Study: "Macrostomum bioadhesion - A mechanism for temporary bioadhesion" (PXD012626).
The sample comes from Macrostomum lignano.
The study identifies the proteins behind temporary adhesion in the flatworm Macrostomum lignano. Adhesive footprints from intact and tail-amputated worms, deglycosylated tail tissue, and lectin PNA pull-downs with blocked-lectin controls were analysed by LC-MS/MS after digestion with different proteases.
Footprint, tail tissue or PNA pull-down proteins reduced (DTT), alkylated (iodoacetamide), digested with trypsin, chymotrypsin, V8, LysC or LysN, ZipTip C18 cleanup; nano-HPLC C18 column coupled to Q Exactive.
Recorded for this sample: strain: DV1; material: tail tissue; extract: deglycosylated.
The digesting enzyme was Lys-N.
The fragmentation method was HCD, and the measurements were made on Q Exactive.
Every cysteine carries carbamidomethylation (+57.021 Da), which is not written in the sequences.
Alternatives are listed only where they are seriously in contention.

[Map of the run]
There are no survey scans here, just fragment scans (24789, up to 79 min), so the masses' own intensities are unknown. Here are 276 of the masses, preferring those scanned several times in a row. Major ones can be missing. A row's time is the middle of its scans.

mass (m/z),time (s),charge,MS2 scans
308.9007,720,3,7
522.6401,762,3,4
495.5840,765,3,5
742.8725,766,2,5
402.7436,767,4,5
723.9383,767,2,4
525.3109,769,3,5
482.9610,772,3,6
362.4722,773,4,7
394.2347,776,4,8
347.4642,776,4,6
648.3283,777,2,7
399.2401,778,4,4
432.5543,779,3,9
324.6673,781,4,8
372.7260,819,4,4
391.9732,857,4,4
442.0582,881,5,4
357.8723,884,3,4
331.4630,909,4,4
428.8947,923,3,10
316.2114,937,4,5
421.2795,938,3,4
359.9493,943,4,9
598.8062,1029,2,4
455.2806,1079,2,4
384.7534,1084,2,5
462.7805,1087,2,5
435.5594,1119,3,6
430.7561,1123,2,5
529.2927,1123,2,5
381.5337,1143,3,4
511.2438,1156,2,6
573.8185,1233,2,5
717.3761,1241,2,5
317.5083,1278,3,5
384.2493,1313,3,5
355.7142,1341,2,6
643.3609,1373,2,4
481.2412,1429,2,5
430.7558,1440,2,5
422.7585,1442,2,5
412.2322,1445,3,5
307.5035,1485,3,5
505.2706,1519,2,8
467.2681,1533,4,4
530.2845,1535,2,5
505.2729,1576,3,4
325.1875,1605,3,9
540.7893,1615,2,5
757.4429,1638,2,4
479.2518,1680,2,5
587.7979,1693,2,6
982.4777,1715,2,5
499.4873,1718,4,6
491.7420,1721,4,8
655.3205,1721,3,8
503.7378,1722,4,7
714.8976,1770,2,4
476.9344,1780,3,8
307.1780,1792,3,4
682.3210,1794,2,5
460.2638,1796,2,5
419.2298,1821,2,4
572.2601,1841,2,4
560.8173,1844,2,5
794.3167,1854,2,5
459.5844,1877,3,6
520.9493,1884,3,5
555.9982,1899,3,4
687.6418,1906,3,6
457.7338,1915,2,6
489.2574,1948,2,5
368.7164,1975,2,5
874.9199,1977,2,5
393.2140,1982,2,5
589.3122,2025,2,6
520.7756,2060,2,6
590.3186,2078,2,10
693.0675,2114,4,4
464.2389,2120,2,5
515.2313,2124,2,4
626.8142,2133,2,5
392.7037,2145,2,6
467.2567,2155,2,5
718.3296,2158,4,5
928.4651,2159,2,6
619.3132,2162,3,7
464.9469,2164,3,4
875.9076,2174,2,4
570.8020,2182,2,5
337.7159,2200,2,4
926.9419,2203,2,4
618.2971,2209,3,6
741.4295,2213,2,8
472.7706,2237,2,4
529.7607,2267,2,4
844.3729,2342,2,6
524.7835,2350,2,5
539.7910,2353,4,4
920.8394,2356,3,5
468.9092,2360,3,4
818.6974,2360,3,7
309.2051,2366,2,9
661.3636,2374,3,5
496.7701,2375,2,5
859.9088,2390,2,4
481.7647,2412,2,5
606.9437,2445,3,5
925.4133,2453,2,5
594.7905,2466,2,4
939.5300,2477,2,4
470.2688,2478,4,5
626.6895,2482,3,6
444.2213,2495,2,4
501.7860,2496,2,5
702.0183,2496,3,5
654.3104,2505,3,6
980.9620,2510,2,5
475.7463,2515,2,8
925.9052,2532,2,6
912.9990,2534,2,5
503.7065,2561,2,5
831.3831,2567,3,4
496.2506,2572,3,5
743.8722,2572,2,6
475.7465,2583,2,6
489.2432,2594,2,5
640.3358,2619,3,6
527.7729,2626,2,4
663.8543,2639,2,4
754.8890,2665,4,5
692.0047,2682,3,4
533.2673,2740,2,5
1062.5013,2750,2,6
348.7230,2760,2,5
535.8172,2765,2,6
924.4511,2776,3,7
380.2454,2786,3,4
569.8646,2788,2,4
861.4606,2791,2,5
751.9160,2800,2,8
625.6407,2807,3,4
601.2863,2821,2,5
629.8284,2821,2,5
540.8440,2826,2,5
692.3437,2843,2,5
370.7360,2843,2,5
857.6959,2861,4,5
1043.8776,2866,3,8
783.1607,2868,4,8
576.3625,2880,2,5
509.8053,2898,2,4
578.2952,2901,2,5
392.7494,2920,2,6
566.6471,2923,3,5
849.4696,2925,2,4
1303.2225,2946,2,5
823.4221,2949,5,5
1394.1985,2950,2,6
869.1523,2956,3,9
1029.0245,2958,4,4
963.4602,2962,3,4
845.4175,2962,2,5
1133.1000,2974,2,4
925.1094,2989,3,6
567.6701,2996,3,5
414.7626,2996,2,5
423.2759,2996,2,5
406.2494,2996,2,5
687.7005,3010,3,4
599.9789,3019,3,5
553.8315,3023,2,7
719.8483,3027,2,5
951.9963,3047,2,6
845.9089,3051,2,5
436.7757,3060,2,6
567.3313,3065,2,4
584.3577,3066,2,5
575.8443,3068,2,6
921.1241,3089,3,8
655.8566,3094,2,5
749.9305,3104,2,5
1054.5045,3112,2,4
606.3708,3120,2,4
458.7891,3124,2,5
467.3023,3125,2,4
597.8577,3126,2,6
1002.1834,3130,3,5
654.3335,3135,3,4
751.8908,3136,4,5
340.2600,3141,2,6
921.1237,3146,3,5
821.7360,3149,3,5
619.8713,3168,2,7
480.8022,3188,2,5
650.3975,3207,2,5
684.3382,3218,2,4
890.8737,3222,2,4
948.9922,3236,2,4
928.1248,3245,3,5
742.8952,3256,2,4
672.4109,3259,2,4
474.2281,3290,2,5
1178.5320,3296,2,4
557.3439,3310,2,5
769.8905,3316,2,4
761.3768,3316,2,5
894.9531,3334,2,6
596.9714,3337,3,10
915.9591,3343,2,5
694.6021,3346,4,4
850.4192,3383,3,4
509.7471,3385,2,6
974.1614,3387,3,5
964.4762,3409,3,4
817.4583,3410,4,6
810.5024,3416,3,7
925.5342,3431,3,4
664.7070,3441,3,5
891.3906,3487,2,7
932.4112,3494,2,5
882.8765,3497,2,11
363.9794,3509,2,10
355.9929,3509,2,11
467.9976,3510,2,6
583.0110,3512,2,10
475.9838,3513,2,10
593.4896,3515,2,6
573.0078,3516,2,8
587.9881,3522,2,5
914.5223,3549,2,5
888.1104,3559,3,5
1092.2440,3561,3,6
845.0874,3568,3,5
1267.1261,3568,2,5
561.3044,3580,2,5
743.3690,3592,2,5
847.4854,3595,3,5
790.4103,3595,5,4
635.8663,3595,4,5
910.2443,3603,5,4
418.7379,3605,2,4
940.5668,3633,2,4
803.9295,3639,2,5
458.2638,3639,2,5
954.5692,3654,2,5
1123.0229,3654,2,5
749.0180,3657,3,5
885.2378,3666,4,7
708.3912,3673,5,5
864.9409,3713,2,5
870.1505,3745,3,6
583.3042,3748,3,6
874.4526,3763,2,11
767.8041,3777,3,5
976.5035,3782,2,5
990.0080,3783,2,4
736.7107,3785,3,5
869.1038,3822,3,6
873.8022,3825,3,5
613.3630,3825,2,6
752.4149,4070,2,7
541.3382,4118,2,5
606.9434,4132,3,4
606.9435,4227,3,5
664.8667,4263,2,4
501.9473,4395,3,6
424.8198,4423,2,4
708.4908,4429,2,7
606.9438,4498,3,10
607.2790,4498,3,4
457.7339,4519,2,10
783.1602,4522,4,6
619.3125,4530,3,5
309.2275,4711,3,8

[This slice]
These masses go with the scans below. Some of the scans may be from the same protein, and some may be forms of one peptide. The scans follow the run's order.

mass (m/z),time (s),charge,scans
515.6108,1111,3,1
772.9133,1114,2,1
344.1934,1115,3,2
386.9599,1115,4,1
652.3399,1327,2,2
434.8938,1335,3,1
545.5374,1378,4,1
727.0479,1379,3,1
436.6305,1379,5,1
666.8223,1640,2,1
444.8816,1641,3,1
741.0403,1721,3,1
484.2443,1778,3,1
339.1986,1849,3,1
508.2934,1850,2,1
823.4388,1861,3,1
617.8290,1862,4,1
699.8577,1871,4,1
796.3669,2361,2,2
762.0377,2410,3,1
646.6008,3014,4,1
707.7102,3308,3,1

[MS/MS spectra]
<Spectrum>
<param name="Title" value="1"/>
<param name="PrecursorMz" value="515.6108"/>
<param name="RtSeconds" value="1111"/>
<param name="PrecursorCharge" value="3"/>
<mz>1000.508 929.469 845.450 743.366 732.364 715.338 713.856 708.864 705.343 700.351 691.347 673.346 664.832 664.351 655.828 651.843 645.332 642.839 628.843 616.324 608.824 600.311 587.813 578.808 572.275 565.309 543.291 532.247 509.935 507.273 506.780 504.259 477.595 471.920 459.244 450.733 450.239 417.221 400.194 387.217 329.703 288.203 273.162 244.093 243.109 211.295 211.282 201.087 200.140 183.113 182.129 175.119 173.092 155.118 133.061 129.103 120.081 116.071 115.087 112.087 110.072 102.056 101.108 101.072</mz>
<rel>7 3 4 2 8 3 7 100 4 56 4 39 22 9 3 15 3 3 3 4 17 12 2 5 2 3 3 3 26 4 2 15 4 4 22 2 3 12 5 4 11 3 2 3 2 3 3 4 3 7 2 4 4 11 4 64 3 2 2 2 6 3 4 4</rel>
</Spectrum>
Best match: KAESQRISLDRQN
Certainty: almost certain, 99%
Next best: -
Protein: Paramyosin (A0A1I8I3Y4)
Fragment ions:
101.072,imm(Q)
101.108,a1
102.056,imm(E)
112.087,imm(R-NH3)
133.061,y1
173.092,internal-AE-CO
182.129,b2-H2O
183.113,b2-NH3
200.140,b2
201.087,internal-AE
243.109,y2-H2O
244.093,y2-NH3
400.194,y3-NH3
417.221,y3
509.935,parent-NH3 3+
532.247,y4
565.309,y9 2+
600.311,y10-NH3 2+
608.824,y10 2+
645.332,y5
664.832,y11-NH3 2+
673.346,y11 2+
700.351,y12-NH3 2+
708.864,y12 2+
715.338,y6-NH3
732.364,y6
845.450,y7

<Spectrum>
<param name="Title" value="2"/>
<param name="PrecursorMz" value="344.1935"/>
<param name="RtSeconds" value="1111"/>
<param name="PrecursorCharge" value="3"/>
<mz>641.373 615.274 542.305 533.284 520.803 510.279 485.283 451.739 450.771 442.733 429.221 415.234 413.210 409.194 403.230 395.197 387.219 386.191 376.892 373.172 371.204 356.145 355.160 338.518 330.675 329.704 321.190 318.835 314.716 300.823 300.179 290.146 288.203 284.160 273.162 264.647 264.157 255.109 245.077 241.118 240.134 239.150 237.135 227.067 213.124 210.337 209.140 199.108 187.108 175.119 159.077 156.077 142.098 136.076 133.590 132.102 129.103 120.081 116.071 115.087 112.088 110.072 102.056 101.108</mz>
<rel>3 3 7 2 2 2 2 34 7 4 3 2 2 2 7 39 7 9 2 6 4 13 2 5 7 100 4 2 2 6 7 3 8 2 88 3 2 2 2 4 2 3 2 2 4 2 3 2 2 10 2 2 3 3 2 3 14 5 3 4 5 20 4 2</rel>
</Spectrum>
Best match: KEDVRDRL
Certainty: almost certain, 99%
Next best: -
Protein: Paramyosin (A0A1I8I3Y4)
Fragment ions:
101.108,a1
102.056,imm(E)
112.088,imm(R-NH3)
132.102,y1
227.067,internal-ED-H2O
240.134,b2-H2O
241.118,b2-NH3
245.077,internal-ED
288.203,y2
321.190,y5-NH3 2+
329.704,y5 2+
338.518,parent-NH3 3+
355.160,b3-H2O
356.145,b3-NH3
371.204,internal-DVR
373.172,b3
387.219,y6 2+
403.230,y3
442.733,y7-H2O 2+
451.739,y7 2+
542.305,y4-NH3
641.373,y5-NH3

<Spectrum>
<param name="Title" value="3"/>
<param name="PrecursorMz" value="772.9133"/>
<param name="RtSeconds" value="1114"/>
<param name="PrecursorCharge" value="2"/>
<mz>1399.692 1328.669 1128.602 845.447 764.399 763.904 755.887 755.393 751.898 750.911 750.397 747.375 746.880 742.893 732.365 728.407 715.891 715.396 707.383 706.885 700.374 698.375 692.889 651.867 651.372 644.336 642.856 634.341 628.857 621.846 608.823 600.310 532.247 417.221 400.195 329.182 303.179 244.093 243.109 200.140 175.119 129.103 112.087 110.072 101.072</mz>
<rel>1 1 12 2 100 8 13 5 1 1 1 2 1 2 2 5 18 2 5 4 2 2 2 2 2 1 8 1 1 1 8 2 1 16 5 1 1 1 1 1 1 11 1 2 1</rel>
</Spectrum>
The same neutral mass as scan 1, in a different charge state and at about the same time. Shared peaks include scan 1's b2, y3, y4, y6, y7 and y10 2+.
Best match: KAESQRISLDRQN
Certainty: almost certain, 99%
Next best: -
Protein: Paramyosin (A0A1I8I3Y4)
Fragment ions:
101.072,imm(Q)
112.087,imm(R-NH3)
200.140,b2
243.109,y2-H2O
244.093,y2-NH3
329.182,b3
400.195,y3-NH3
417.221,y3
532.247,y4
600.310,y10-NH3 2+
608.823,y10 2+
634.341,b11-NH3 2+
642.856,b11 2+
698.375,b12-NH3 2+
700.374,b6
706.885,b12 2+
707.383,b12 2+ M+1
732.365,y6
763.904,parent-H2O 2+
764.399,parent-NH3 2+
845.447,y7
1128.602,b10
1399.692,y12-NH3

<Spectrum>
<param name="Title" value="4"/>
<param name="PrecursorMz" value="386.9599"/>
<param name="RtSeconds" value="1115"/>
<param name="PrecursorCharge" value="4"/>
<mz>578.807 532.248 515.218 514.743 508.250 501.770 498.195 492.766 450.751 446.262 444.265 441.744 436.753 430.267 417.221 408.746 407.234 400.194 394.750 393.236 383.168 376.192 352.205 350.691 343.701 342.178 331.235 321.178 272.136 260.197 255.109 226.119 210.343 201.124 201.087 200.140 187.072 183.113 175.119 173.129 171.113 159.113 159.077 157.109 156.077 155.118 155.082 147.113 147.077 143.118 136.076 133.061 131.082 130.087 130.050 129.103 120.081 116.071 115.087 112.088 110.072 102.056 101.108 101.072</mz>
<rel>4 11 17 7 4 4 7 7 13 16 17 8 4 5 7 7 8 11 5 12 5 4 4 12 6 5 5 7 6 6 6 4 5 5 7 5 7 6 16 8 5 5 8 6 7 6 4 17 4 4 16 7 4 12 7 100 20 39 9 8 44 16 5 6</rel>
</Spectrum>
The same neutral mass as scan 1, at another charge and at about the same time. Shared peaks include scan 1's b2, y1, y3 and y4.
Best match: KAESQRISLDRQN
Certainty: almost certain, 99%
Next best: -
Protein: Paramyosin (A0A1I8I3Y4)
Fragment ions:
101.072,imm(Q)
101.108,a1
102.056,imm(E)
112.088,imm(R-NH3)
133.061,y1
183.113,b2-NH3
200.140,b2
342.178,b6-NH3 2+
350.691,b6 2+
400.194,y3-NH3
407.234,b7 2+
417.221,y3
441.744,b8-H2O 2+
450.751,b8 2+
492.766,y8-NH3 2+
515.218,y4-NH3
532.248,y4

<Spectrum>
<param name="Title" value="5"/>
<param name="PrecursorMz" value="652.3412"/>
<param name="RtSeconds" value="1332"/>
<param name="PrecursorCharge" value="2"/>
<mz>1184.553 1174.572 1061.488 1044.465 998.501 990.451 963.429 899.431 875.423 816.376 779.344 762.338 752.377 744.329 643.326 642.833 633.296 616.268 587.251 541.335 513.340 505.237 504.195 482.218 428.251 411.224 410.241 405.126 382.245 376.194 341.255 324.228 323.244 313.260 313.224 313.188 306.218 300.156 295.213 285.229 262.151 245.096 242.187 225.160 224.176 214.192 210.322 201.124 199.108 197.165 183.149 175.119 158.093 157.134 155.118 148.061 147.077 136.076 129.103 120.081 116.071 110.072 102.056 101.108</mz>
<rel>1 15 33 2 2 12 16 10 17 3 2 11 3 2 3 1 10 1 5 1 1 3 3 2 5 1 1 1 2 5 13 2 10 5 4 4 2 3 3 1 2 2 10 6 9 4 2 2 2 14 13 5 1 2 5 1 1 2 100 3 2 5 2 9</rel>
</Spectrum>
Best match: KLADLEQENSR as its M+1 isotope
Certainty: almost certain, 99%
Next best: -
Protein: Paramyosin (A0A1I8I3Y4)
Fragment ions:
101.108,a1
102.056,imm(E)
158.093,y1-NH3
175.119,y1
214.192,a2
224.176,b2-H2O
225.160,b2-NH3
242.187,b2
262.151,y2
285.229,a3
295.213,b3-H2O
300.156,internal-LAD
313.224,b3
376.194,y3
410.241,b4-H2O
411.224,b4-NH3
428.251,b4
505.237,y4
513.340,a5
541.335,b5
616.268,y5-NH3
633.296,y5
642.833,parent-H2O 2+
643.326,parent-NH3 2+
744.329,y6-H2O
762.338,y6
875.423,y7
990.451,y8
1044.465,y9-NH3
1061.488,y9
1174.572,y10

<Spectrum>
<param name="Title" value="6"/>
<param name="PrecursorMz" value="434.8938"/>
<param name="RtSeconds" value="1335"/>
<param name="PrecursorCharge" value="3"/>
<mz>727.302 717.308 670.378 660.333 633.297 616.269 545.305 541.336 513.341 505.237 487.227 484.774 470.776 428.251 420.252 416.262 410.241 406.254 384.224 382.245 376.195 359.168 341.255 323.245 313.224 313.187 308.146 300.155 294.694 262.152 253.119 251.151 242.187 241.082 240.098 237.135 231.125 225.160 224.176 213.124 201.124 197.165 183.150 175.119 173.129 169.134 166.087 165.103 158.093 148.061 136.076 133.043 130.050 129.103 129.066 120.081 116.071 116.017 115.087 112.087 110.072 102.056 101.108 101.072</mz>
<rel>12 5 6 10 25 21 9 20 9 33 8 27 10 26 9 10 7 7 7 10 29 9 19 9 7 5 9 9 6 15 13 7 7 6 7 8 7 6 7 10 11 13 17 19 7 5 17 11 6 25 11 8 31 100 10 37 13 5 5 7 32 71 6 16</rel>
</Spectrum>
Best match: KLADLEQENSR
Certainty: almost certain, 99%
Next best: -
Protein: Paramyosin (A0A1I8I3Y4)
Fragment ions:
101.072,imm(Q)
101.108,a1
102.056,imm(E)
112.087,imm(R-NH3)
158.093,y1-NH3
175.119,y1
224.176,b2-H2O
225.160,b2-NH3
242.187,b2
262.152,y2
300.155,internal-LAD
308.146,y5-H2O 2+
313.224,b3
359.168,y3-NH3
376.195,y3
410.241,b4-H2O
428.251,b4
487.227,y4-H2O
505.237,y4
513.341,a5
541.336,b5
616.269,y5-NH3
633.297,y5
670.378,b6

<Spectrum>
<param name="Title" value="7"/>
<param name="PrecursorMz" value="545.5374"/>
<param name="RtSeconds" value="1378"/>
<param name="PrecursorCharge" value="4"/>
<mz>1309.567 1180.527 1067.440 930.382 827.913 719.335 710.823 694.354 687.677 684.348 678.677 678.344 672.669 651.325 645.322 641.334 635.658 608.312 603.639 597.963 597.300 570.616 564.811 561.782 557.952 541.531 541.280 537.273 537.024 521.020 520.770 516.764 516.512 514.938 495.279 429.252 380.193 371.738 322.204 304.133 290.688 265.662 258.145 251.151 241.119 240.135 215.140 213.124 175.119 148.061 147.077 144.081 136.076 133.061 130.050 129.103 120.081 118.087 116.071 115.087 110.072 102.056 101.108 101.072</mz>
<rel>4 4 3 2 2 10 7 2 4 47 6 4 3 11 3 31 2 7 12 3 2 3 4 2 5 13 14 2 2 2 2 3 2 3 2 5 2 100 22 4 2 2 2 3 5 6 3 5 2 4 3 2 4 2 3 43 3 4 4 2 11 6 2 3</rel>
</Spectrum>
Best match: KELHEREEAAEDARRQLV
Certainty: almost certain, 99%
Next best: -
Protein: Paramyosin (A0A1I8I3Y4)
Fragment ions:
101.072,imm(Q)
101.108,a1
102.056,imm(E)
110.072,imm(H)
118.087,y1
240.135,b2-H2O
241.119,b2-NH3
251.151,internal-LH
258.145,b2
371.738,y6 2+
380.193,internal-ELH
429.252,y7 2+
514.938,y13 3+
541.280,parent-NH3 4+
541.531,parent-NH3 4+ M+1
557.952,y14 3+
561.782,b9 2+
564.811,y10 2+
597.300,b10 2+
603.639,y15 3+
641.334,y16 3+
684.348,y17 3+
710.823,b12-NH3 2+
719.335,b12 2+
827.913,y14-NH3 2+

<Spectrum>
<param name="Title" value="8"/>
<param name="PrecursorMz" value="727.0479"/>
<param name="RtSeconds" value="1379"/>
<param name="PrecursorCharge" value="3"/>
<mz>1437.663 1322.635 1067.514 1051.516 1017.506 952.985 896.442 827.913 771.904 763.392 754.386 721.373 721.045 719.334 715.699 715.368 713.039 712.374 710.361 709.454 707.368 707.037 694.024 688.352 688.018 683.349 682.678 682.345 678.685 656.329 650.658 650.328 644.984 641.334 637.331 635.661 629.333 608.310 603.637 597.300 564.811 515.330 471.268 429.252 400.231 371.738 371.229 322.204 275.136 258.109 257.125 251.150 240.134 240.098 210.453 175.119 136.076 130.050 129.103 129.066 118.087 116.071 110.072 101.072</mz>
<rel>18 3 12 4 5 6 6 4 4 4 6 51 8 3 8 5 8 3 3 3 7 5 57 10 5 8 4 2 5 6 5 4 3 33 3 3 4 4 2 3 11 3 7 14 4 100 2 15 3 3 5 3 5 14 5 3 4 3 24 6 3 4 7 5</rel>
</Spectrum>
Same neutral mass as scan 7, in a different charge state and at about the same time. Recurring here: that scan's b10 2+, b12 2+, y1, y6 2+, y7 2+, y10 2+, y15 3+ and y16 3+.
Best match: KELHEREEAAEDARRQLV
Certainty: almost certain, 99%
Next best: -
Protein: Paramyosin (A0A1I8I3Y4)
Fragment ions:
101.072,imm(Q)
110.072,imm(H)
118.087,y1
240.134,b2-H2O
251.150,internal-LH
371.229,b3
371.738,y6 2+
429.252,y7 2+
515.330,y4
564.811,y10 2+
597.300,b10 2+
603.637,y15 3+
629.333,y11 2+
637.331,b5
641.334,y16 3+
719.334,b12 2+
721.045,parent-H2O 3+
721.373,parent-NH3 3+
763.392,y13-NH3 2+
771.904,y13 2+
827.913,y14-NH3 2+
896.442,y15-NH3 2+
952.985,y16-NH3 2+
1017.506,y17-NH3 2+
1051.516,b8
1322.635,b11
1437.663,b12

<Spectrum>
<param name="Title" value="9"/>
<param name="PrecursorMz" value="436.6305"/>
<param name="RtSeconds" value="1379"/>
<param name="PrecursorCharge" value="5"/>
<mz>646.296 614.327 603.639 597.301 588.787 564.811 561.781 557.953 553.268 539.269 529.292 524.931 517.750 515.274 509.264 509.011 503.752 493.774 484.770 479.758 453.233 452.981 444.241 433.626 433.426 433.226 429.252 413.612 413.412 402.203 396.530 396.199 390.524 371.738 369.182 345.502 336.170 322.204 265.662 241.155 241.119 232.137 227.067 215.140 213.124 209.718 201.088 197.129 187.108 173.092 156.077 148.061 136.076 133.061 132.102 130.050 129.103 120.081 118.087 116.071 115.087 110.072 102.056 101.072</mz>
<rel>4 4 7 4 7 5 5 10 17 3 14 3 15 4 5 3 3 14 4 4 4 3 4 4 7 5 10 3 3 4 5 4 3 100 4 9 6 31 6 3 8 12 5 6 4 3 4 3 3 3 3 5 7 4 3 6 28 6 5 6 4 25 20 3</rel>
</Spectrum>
Same neutral mass as scan 7, in a different charge state and at about the same time. Recurring here: scan 7's b9 2+, b10 2+, y1, y6 2+, y7 2+, y10 2+, y14 3+ and y15 3+.
Best match: KELHEREEAAEDARRQLV
Certainty: highly likely, 90%
Next best: -
Protein: Paramyosin (A0A1I8I3Y4)
Fragment ions:
101.072,imm(Q)
102.056,imm(E)
110.072,imm(H)
118.087,y1
173.092,internal-EA-CO
201.088,internal-EA
241.119,b2-NH3
371.738,y6 2+
429.252,y7 2+
433.226,parent-NH3 5+
433.426,parent-NH3 5+ M+1
433.626,parent-NH3 5+ M+2
484.770,y8-H2O 2+
493.774,y8 2+
517.750,b8-NH3 2+
529.292,y9 2+
553.268,b9-NH3 2+
557.953,y14 3+
561.781,b9 2+
564.811,y10 2+
588.787,b10-NH3 2+
597.301,b10 2+
603.639,y15 3+

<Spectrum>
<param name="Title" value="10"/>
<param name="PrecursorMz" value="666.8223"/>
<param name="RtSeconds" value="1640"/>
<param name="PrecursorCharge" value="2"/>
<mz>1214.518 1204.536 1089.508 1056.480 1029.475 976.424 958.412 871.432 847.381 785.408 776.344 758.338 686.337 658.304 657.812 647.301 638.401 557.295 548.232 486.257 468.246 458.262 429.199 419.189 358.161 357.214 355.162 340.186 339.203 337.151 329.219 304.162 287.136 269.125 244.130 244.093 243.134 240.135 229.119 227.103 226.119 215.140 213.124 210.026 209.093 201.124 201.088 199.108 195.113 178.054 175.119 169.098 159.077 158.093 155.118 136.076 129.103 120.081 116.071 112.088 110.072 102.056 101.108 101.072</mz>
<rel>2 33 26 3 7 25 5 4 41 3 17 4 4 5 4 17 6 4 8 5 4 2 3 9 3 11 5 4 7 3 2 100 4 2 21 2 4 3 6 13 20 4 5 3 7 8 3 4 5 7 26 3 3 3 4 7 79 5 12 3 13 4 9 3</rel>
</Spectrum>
Best match: KDLEAEVEDER
Certainty: almost certain, 99%
Next best: -
Protein: Paramyosin (A0A1I8I3Y4)
Fragment ions:
101.108,a1
102.056,imm(E)
112.088,imm(R-NH3)
158.093,y1-NH3
175.119,y1
201.088,internal-EA
201.124,internal-DL-CO
215.140,internal-LE-CO
226.119,b2-H2O
227.103,b2-NH3
229.119,internal-DL
243.134,internal-LE
244.130,b2
287.136,y2-NH3
304.162,y2
329.219,a3
339.203,b3-H2O
340.186,b3-NH3
357.214,b3
358.161,internal-DLE
419.189,y3
429.199,internal-DLEA
458.262,a4
468.246,b4-H2O
486.257,b4
548.232,y4
557.295,b5
647.301,y5
657.812,parent-H2O 2+
658.304,parent-NH3 2+
686.337,b6
758.338,y6-H2O
776.344,y6
785.408,b7
847.381,y7
958.412,y8-H2O
976.424,y8
1029.475,b9
1089.508,y9
1204.536,y10

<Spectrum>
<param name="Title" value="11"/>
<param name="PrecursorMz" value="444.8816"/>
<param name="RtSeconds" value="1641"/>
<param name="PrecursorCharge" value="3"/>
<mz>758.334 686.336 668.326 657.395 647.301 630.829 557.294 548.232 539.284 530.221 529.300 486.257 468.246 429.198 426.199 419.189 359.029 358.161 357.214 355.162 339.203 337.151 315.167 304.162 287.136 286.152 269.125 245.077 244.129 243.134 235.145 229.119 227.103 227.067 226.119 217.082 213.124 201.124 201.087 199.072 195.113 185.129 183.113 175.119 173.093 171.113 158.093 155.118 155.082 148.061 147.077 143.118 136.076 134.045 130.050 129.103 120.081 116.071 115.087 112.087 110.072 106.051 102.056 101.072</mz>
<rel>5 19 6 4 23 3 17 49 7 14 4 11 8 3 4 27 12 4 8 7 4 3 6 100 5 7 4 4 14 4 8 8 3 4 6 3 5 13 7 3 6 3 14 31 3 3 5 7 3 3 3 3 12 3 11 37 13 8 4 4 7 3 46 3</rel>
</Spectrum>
The same neutral mass as scan 10, in a different charge state and at about the same time. Recurring here: that scan's b4, b5, b6, y1, y2, y3, y4 and y5.
Best match: KDLEAEVEDER
Certainty: almost certain, 99%
Next best: -
Protein: Paramyosin (A0A1I8I3Y4)
Fragment ions:
102.056,imm(E)
112.087,imm(R-NH3)
158.093,y1-NH3
173.093,internal-EA-CO
175.119,y1
201.087,internal-EA
201.124,internal-DL-CO
217.082,internal-ED-CO
226.119,b2-H2O
227.067,internal-ED-H2O
227.103,b2-NH3
229.119,internal-DL
243.134,internal-LE
244.129,b2
245.077,internal-ED
286.152,y2-H2O
287.136,y2-NH3
304.162,y2
339.203,b3-H2O
357.214,b3
358.161,internal-DLE
419.189,y3
429.198,internal-DLEA
468.246,b4-H2O
486.257,b4
529.300,a5
530.221,y4-H2O
539.284,b5-H2O
548.232,y4
557.294,b5
647.301,y5
668.326,b6-H2O
686.336,b6
758.334,y6-H2O

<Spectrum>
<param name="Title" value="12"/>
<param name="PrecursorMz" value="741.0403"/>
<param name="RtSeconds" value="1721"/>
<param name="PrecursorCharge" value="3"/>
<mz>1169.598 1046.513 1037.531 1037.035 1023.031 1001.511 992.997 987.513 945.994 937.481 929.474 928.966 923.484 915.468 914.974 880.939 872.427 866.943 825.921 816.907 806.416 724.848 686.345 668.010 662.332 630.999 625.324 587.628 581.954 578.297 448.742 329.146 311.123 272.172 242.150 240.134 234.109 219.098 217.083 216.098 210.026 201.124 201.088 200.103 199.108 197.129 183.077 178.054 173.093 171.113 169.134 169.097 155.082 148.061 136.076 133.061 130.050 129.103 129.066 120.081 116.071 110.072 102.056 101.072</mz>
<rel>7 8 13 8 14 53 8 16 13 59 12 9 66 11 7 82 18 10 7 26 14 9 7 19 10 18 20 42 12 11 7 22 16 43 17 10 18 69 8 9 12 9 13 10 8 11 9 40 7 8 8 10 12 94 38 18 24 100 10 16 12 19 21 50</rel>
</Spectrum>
Best match: KFDERASESQNRLAQLQAE as its M+1 isotope
Certainty: highly likely, 90%
Next best: -
Protein: Paramyosin (A0A1I8I3Y4)
Fragment ions:
101.072,imm(Q)
102.056,imm(E)
120.081,imm(F)
130.050,y1-H2O
148.061,y1
201.088,y2-H2O
219.098,y2
329.146,y3-H2O
724.848,b12 2+
816.907,b14 2+
872.427,b15-NH3 2+
880.939,b15 2+
915.468,y16 2+
928.966,b16-NH3 2+
929.474,b16-NH3 2+ M+1
937.481,b16 2+
992.997,b17-NH3 2+
1001.511,b17 2+
1037.035,b18 2+
1037.531,b18 2+ M+1
1046.513,y18 2+

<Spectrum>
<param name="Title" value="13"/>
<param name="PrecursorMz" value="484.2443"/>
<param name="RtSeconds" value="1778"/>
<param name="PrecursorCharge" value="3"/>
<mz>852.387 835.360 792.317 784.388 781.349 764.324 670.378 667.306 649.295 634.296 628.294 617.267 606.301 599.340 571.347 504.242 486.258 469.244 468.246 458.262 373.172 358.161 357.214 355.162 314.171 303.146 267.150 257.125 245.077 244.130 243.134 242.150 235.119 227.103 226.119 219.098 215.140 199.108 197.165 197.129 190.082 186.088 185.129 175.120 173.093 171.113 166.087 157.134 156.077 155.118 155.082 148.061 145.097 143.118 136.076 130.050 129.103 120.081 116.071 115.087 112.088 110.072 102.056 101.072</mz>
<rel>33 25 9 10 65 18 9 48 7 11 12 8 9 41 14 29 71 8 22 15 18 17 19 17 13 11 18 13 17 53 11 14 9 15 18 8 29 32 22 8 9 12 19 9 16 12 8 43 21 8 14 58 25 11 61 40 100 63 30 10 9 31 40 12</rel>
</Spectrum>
Best match: KDELLANYREAE
Certainty: almost certain, 99%
Next best: -
Protein: Paramyosin (A0A1I8I3Y4)
Fragment ions:
102.056,imm(E)
112.088,imm(R-NH3)
130.050,y1-H2O
136.076,imm(Y)
148.061,y1
157.134,internal-LA-CO
185.129,internal-LA
186.088,internal-AN
215.140,internal-EL-CO
219.098,y2
226.119,b2-H2O
227.103,b2-NH3
235.119,b4-NH3 2+
243.134,internal-EL
244.130,b2
245.077,internal-DE
355.162,b3-H2O
358.161,internal-DEL
373.172,b3
458.262,a4
468.246,b4-H2O
486.258,b4
504.242,y4
571.347,a5
599.340,b5
649.295,y5-H2O
667.306,y5
670.378,b6
764.324,y6-NH3
781.349,y6
835.360,y7-NH3
852.387,y7

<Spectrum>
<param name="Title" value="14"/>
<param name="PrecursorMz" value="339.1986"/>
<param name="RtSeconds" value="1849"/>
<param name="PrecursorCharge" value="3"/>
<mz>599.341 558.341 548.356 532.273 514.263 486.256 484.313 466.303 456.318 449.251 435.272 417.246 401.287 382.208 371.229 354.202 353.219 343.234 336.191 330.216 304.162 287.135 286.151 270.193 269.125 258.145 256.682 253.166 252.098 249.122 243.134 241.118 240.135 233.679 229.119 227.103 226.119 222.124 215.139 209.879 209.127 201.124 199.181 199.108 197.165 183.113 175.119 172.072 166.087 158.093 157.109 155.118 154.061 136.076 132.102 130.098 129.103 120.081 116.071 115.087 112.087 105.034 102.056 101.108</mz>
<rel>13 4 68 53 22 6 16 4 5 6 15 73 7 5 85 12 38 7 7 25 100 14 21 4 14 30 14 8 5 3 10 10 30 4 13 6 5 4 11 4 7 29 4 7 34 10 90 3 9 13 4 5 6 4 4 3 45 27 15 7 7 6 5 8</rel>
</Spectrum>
Best match: KELLDLER
Certainty: almost certain, 99%
Next best: -
Protein: Paramyosin (A0A1I8I3Y4)
Fragment ions:
101.108,a1
102.056,imm(E)
112.087,imm(R-NH3)
157.109,y1-H2O
158.093,y1-NH3
175.119,y1
201.124,internal-LD-CO
209.127,y3 2+
215.139,internal-EL-CO
229.119,internal-LD
240.135,b2-H2O
241.118,b2-NH3
243.134,internal-EL
258.145,b2
286.151,y2-H2O
287.135,y2-NH3
304.162,y2
343.234,a3
353.219,b3-H2O
354.202,b3-NH3
371.229,b3
417.246,y3
456.318,a4
466.303,b4-H2O
484.313,b4
514.263,y4-H2O
532.273,y4
599.341,b5

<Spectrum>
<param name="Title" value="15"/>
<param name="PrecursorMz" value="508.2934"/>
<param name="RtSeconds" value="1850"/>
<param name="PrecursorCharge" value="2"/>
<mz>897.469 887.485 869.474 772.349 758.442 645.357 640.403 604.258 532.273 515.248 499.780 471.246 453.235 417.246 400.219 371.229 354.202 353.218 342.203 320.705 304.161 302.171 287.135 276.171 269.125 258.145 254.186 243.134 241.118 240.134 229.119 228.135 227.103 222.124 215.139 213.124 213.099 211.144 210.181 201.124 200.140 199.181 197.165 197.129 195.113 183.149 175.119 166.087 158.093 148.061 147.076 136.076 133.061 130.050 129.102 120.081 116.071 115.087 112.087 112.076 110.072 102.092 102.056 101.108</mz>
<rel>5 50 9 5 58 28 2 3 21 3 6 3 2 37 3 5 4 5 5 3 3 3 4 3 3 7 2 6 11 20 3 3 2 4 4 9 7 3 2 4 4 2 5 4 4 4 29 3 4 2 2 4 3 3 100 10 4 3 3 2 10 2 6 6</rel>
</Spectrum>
The same neutral mass as scan 14, at another charge and at about the same time. The peaks in common include that scan's b2, b3, y1, y2, y3 and y4.
Best match: KELLDLER
Certainty: almost certain, 99%
Next best: -
Protein: Paramyosin (A0A1I8I3Y4)
Fragment ions:
101.108,a1
102.056,imm(E)
112.087,imm(R-NH3)
158.093,y1-NH3
175.119,y1
201.124,internal-LD-CO
215.139,internal-EL-CO
229.119,internal-LD
240.134,b2-H2O
241.118,b2-NH3
243.134,internal-EL
258.145,b2
287.135,y2-NH3
304.161,y2
342.203,internal-LLD
353.218,b3-H2O
354.202,b3-NH3
371.229,b3
400.219,y3-NH3
417.246,y3
471.246,internal-ELLD
499.780,parent-NH3 2+
515.248,y4-NH3
532.273,y4
645.357,y5
758.442,y6
869.474,y7-H2O
887.485,y7
Further peaks fit a co-eluting peptide: KSGEDSPALPIKPVS [z=3] - y3 302.171, b6 604.258, y6 640.403, b8 772.349

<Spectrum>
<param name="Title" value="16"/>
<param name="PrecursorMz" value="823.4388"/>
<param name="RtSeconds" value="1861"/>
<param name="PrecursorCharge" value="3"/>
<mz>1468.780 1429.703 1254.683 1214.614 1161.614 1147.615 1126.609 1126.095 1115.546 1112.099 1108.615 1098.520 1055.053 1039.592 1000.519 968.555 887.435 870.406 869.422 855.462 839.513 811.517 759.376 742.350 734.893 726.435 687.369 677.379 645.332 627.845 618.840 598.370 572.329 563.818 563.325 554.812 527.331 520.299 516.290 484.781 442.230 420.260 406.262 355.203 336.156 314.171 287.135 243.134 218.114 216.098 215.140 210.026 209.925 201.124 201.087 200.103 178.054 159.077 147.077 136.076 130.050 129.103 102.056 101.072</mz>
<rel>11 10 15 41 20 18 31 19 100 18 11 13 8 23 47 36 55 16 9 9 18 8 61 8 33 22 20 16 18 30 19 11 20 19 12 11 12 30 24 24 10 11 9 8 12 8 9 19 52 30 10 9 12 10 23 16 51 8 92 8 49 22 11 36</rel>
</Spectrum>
Best match: KRLEAQLEASQVDLQNERAAAQ
Certainty: almost certain, 99%
Next best: -
Protein: Paramyosin (A0A1I8I3Y4)
Fragment ions:
101.072,imm(Q)
102.056,imm(E)
130.050,y1-NH3
147.077,y1
159.077,internal-AS
200.103,y2-H2O
201.087,y2-NH3
215.140,internal-LE-CO
216.098,internal-SQ
218.114,y2
243.134,internal-LE
287.135,internal-ASQ
314.171,internal-LEA
355.203,b6-NH3 2+
420.260,b7 2+
442.230,internal-LEAQ
484.781,b8 2+
516.290,y5
520.299,b9 2+
527.331,b4
554.812,b10-H2O 2+
563.818,b10 2+
598.370,b5
618.840,b11-H2O 2+
627.845,b11 2+
645.332,y6
677.379,b12 2+
734.893,b13 2+
742.350,y7-NH3
759.376,y7
811.517,a7
839.513,b7
855.462,b15 2+
869.422,y8-H2O
870.406,y8-NH3
887.435,y8
968.555,b8
1000.519,y9
1039.592,b9
1055.053,b18 2+
1098.520,y10-NH3
1108.615,b10-H2O
1115.546,y10
1126.095,b20 2+
1161.614,b21 2+
1214.614,y11
1254.683,b11
1429.703,y13
1468.780,b13

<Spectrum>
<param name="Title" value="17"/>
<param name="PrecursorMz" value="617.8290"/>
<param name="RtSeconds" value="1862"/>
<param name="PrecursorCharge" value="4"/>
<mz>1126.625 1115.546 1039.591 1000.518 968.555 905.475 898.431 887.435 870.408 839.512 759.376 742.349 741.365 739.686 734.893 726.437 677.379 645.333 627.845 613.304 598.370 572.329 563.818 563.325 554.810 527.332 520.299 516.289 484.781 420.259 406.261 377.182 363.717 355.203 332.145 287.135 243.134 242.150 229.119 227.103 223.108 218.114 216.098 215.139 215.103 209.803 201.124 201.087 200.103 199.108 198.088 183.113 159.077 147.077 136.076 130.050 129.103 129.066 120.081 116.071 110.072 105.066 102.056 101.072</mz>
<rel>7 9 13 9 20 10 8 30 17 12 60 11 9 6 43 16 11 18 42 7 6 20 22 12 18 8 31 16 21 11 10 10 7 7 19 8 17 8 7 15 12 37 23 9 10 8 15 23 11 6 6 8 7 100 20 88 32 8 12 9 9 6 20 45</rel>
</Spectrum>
Same neutral mass as scan 16, at another charge and at about the same time. Recurring here: that scan's y1, y2, y5, y6, y7, y8, y9 and y10.
Best match: KRLEAQLEASQVDLQNERAAAQ
Certainty: almost certain, 99%
Next best: -
Protein: Paramyosin (A0A1I8I3Y4)
Fragment ions:
101.072,imm(Q)
102.056,imm(E)
129.066,y1-H2O
130.050,y1-NH3
147.077,y1
159.077,internal-AS
198.088,internal-SQ-H2O
200.103,y2-H2O
201.087,y2-NH3
201.124,internal-DL-CO
215.103,internal-VD
215.139,internal-LE-CO
216.098,internal-SQ
218.114,y2
229.119,internal-DL
242.150,internal-QL
243.134,internal-LE
287.135,internal-ASQ
355.203,b6-NH3 2+
363.717,b6 2+
420.259,b7 2+
484.781,b8 2+
516.289,y5
520.299,b9 2+
527.332,b4
554.810,b10-H2O 2+
563.818,b10 2+
598.370,b5
627.845,b11 2+
645.333,y6
677.379,b12 2+
734.893,b13 2+
741.365,y7-H2O
742.349,y7-NH3
759.376,y7
839.512,b7
870.408,y8-NH3
887.435,y8
968.555,b8
1000.518,y9
1039.591,b9
1115.546,y10
1126.625,b10

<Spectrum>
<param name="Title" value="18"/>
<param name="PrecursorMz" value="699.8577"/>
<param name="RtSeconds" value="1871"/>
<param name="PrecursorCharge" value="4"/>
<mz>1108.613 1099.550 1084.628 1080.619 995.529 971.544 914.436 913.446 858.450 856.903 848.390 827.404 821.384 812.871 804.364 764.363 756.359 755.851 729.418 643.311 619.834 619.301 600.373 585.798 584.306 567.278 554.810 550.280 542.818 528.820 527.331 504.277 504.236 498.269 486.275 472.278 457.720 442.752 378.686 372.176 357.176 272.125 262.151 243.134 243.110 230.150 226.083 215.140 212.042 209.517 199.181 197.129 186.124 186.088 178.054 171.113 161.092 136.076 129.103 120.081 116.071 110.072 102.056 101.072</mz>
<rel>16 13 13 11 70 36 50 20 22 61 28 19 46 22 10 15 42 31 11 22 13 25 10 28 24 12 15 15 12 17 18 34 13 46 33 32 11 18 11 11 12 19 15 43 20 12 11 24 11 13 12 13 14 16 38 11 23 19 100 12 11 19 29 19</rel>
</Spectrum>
Best match: KTKELEELLANQNDAGKSAHDLERS
Certainty: almost certain, 99%
Next best: -
Protein: Paramyosin (A0A1I8I3Y4)
Fragment ions:
101.072,imm(Q)
102.056,imm(E)
110.072,imm(H)
171.113,b3-NH3 2+
186.088,internal-AN
186.124,internal-GK
215.140,internal-EL-CO
230.150,b2
243.110,internal-NQ
243.134,internal-EL
262.151,y2
372.176,internal-ELE
378.686,y6 2+
457.720,y8 2+
472.278,internal-TKEL
486.275,b8 2+
504.277,y4
542.818,b9 2+
550.280,y10 2+
585.798,y11 2+
600.373,b5
619.301,y5
643.311,y12 2+
729.418,b6
755.851,y14-NH3 2+
756.359,y6
764.363,y14 2+
812.871,y15-NH3 2+
821.384,y15 2+
827.404,y7
848.390,y16-NH3 2+
856.903,y16 2+
858.450,b7
913.446,y17 2+
914.436,y8
971.544,b8
1084.628,b9
1099.550,y10

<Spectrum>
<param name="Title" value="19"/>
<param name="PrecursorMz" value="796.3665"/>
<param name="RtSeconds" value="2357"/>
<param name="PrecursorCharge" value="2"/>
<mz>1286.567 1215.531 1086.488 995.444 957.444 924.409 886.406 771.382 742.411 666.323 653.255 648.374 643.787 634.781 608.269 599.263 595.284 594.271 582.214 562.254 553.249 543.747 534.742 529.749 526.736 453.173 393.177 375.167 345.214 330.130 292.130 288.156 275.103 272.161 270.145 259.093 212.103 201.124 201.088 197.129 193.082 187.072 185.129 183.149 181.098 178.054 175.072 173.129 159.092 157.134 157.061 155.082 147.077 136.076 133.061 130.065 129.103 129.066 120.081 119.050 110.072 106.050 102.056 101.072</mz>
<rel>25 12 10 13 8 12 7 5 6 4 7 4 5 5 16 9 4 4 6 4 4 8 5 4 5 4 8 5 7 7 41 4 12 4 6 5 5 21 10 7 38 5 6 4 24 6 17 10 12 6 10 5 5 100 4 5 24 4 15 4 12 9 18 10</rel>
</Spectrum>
Best match: YQTLQHDAEEALSS
Certainty: almost certain, 98%
Next best: -
Protein: Paramyosin (A0A1I8I3Y4)
Fragment ions:
101.072,imm(Q)
102.056,imm(E)
106.050,y1
110.072,imm(H)
136.076,imm(Y)
157.134,internal-AL-CO
173.129,internal-LS-CO
175.072,y2-H2O
185.129,internal-AL
187.072,internal-DA
193.082,y2
201.088,internal-AE
201.124,internal-LS
259.093,internal-EE
272.161,internal-ALS
275.103,b2-NH3
288.156,y3-H2O
292.130,b2
330.130,internal-AEE
375.167,b3-H2O
393.177,b3
453.173,internal-HDAE
534.742,b9-H2O 2+
543.747,b9 2+
599.263,b10-H2O 2+
608.269,b10 2+
634.781,b11-H2O 2+
643.787,b11 2+
771.382,b6
886.406,b7
957.444,b8
1086.488,b9
1215.531,b10
1286.567,b11

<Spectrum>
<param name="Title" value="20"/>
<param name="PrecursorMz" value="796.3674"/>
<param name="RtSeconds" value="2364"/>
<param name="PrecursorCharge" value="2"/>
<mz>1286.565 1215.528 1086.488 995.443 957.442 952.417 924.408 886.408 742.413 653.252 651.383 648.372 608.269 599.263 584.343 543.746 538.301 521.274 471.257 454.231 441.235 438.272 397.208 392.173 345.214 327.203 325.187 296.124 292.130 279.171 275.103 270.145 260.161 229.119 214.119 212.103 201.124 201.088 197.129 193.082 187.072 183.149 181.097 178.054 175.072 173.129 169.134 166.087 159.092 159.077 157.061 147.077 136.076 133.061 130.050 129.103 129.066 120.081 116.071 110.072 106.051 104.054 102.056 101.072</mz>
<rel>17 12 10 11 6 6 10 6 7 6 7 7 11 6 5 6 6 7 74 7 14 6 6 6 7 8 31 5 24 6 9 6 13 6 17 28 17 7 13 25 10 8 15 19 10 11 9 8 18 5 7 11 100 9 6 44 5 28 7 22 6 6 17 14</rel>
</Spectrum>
The same precursor as scan 19 and at about the same time. Shared peaks include that scan's b8, b9, b9 2+, b10, b10 2+, b11, y1 and y2.
Best match: YQTLQHDAEEALSS
Certainty: highly likely, 95%
Next best: -
Protein: Paramyosin (A0A1I8I3Y4)
Fragment ions:
101.072,imm(Q)
102.056,imm(E)
106.051,y1
110.072,imm(H)
136.076,imm(Y)
175.072,y2-H2O
193.082,y2
275.103,b2-NH3
292.130,b2
471.257,internal-QTLQ
543.746,b9 2+
599.263,b10-H2O 2+
608.269,b10 2+
886.408,b7
957.442,b8
1086.488,b9
1215.528,b10
1286.565,b11

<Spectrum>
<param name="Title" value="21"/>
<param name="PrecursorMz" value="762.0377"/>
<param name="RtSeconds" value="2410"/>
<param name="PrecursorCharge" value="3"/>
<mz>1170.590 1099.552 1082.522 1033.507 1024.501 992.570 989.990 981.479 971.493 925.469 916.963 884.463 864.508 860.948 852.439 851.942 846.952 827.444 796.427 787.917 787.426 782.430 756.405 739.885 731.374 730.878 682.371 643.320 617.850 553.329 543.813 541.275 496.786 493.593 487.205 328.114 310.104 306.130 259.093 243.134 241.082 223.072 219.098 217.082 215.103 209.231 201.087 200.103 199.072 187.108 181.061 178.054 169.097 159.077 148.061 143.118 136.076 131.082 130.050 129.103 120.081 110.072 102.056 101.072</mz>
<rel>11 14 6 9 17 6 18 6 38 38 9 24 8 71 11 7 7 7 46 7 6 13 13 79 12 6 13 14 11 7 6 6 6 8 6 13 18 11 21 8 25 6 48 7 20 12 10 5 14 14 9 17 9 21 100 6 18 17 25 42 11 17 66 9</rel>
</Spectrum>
Best match: KLETRVHQLEEDLEEESAE
Certainty: almost certain, 99%
Next best: -
Protein: Paramyosin (A0A1I8I3Y4)
Fragment ions:
101.072,imm(Q)
102.056,imm(E)
110.072,imm(H)
130.050,y1-H2O
131.082,internal-SA-CO
148.061,y1
159.077,internal-SA
199.072,internal-ES-H2O
201.087,y2-H2O
217.082,internal-ES
219.098,y2
241.082,internal-EE-H2O
243.134,internal-LE
259.093,internal-EE
306.130,y3
487.205,internal-LEED
496.786,b8 2+
553.329,b9 2+
617.850,b10 2+
682.371,b11 2+
730.878,b12-H2O 2+
731.374,b12-NH3 2+
739.885,b12 2+
787.426,b13-H2O 2+
787.917,b13-NH3 2+
796.427,b13 2+
851.942,b14-H2O 2+
852.439,b14-NH3 2+
860.948,b14 2+
864.508,b7
916.963,b15-NH3 2+
925.469,b15 2+
981.479,b16-NH3 2+
989.990,b16 2+
992.570,b8
1024.501,b17-H2O 2+
1033.507,b17 2+

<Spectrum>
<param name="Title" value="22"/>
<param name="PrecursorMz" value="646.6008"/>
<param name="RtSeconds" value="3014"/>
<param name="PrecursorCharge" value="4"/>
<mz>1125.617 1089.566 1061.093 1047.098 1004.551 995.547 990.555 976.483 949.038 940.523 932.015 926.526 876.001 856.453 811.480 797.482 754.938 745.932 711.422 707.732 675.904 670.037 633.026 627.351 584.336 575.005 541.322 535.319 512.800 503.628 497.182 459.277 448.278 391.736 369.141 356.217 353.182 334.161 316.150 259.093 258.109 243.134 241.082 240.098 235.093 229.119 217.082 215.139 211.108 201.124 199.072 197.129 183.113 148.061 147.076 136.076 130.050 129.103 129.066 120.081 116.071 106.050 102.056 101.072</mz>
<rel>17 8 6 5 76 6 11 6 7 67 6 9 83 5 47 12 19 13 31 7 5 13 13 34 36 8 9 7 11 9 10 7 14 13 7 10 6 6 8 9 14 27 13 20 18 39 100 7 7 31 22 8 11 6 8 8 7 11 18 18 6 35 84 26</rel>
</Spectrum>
Best match: KGRAQVAALEGRIASLEEQLEVES
Certainty: almost certain, 99%
Next best: -
Protein: Paramyosin (A0A1I8I3Y4)
Fragment ions:
101.072,imm(Q)
102.056,imm(E)
106.050,y1
183.113,internal-SL-H2O
201.124,internal-SL
211.108,internal-EV-H2O
215.139,internal-LE-CO
217.082,y2-H2O
229.119,internal-EV
235.093,y2
240.098,internal-EQ-H2O
241.082,internal-EE-H2O
243.134,internal-LE
258.109,internal-EQ
259.093,internal-EE
316.150,y3-H2O
334.161,y3
356.217,b7 2+
391.736,b8 2+
448.278,b9 2+
503.628,b15 3+
512.800,b10 2+
541.322,b5
584.336,b17 3+
627.351,b18 3+
670.037,b19 3+
675.904,b13 2+
707.732,b20 3+
711.422,b7
745.932,b15-H2O 2+
754.938,b15 2+
811.480,b16 2+
876.001,b17 2+
932.015,b18-NH3 2+
940.523,b18 2+
995.547,b19-H2O 2+
1004.551,b19 2+
1061.093,b20 2+
1125.617,b21 2+

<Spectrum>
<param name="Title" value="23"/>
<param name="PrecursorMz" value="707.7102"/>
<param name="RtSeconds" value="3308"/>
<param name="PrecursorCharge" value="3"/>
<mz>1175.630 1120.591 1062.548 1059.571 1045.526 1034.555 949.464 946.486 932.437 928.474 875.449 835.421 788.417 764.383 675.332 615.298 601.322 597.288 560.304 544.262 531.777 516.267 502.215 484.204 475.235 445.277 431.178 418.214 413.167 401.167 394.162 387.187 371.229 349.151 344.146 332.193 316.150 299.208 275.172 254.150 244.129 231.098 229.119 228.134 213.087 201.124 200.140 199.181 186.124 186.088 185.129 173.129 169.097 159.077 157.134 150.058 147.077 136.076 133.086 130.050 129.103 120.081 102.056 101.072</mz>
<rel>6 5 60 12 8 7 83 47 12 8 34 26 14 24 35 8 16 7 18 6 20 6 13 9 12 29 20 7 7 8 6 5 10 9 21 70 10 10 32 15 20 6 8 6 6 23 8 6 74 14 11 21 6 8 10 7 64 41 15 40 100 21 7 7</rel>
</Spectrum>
Best match: KLETEYANLLASLDDIGKQ
Certainty: almost certain, 99%
Next best: -
Protein: Paramyosin (A0A1I8I3Y4)
Fragment ions:
101.072,imm(Q)
102.056,imm(E)
130.050,y1-NH3
136.076,imm(Y)
147.077,y1
157.134,internal-LA-CO
159.077,internal-AS
173.129,internal-SL-CO
185.129,internal-LA
186.088,internal-AN
186.124,internal-GK
200.140,internal-NL-CO
201.124,internal-SL
213.087,internal-ET-H2O
228.134,internal-NL
229.119,internal-LD
231.098,internal-ET
275.172,y2
299.208,internal-IGK
316.150,internal-SLD
332.193,y3
344.146,internal-LDD
349.151,internal-YAN
371.229,b3
387.187,internal-ASLD
394.162,internal-TEY
401.167,internal-DDIG
418.214,b7 2+
431.178,internal-SLDD
445.277,y4
475.235,b8 2+
531.777,b9 2+
560.304,y5
601.322,b5
675.332,y6
764.383,b6
788.417,y7
835.421,b7
875.449,y8
928.474,y9-H2O
932.437,b8-NH3
946.486,y9
949.464,b8
1034.555,a9
1045.526,b9-NH3
1059.571,y10
1062.548,b9
1175.630,b10

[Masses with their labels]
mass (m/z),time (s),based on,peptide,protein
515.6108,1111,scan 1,KAESQRISLDRQN,Paramyosin (A0A1I8I3Y4)
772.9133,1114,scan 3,KAESQRISLDRQN,Paramyosin (A0A1I8I3Y4)
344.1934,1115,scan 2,KEDVRDRL,Paramyosin (A0A1I8I3Y4)
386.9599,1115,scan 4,KAESQRISLDRQN,Paramyosin (A0A1I8I3Y4)
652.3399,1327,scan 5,KLADLEQENSR as its M+1 isotope,Paramyosin (A0A1I8I3Y4)
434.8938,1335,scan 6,KLADLEQENSR,Paramyosin (A0A1I8I3Y4)
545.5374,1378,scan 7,KELHEREEAAEDARRQLV,Paramyosin (A0A1I8I3Y4)
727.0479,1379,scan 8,KELHEREEAAEDARRQLV,Paramyosin (A0A1I8I3Y4)
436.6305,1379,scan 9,KELHEREEAAEDARRQLV,Paramyosin (A0A1I8I3Y4)
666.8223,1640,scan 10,KDLEAEVEDER,Paramyosin (A0A1I8I3Y4)
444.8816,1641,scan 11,KDLEAEVEDER,Paramyosin (A0A1I8I3Y4)
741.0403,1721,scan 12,KFDERASESQNRLAQLQAE as its M+1 isotope,Paramyosin (A0A1I8I3Y4)
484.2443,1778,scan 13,KDELLANYREAE,Paramyosin (A0A1I8I3Y4)
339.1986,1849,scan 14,KELLDLER,Paramyosin (A0A1I8I3Y4)
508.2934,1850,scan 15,KELLDLER,Paramyosin (A0A1I8I3Y4)
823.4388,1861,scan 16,KRLEAQLEASQVDLQNERAAAQ,Paramyosin (A0A1I8I3Y4)
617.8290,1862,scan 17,KRLEAQLEASQVDLQNERAAAQ,Paramyosin (A0A1I8I3Y4)
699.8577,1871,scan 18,KTKELEELLANQNDAGKSAHDLERS,Paramyosin (A0A1I8I3Y4)
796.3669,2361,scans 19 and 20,YQTLQHDAEEALSS,Paramyosin (A0A1I8I3Y4)
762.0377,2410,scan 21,KLETRVHQLEEDLEEESAE,Paramyosin (A0A1I8I3Y4)
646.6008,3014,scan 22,KGRAQVAALEGRIASLEEQLEVES,Paramyosin (A0A1I8I3Y4)
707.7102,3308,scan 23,KLETEYANLLASLDDIGKQ,Paramyosin (A0A1I8I3Y4)

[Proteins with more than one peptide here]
- Scans 1, 2, 3, 4, 5, 6, 7, 8, 9, 10, 11, 12, 13, 14, 15, 16, 17, 18, 19, 20, 21, 22 and 23: 14 peptides of Paramyosin (A0A1I8I3Y4). These scans cover residues 2065-2072, 2076-2094, 2133-2157, 2202-2219, 2223-2233, 2245-2263, 2278-2303, 2357-2418 and 2424-2458 of its 2605 residues.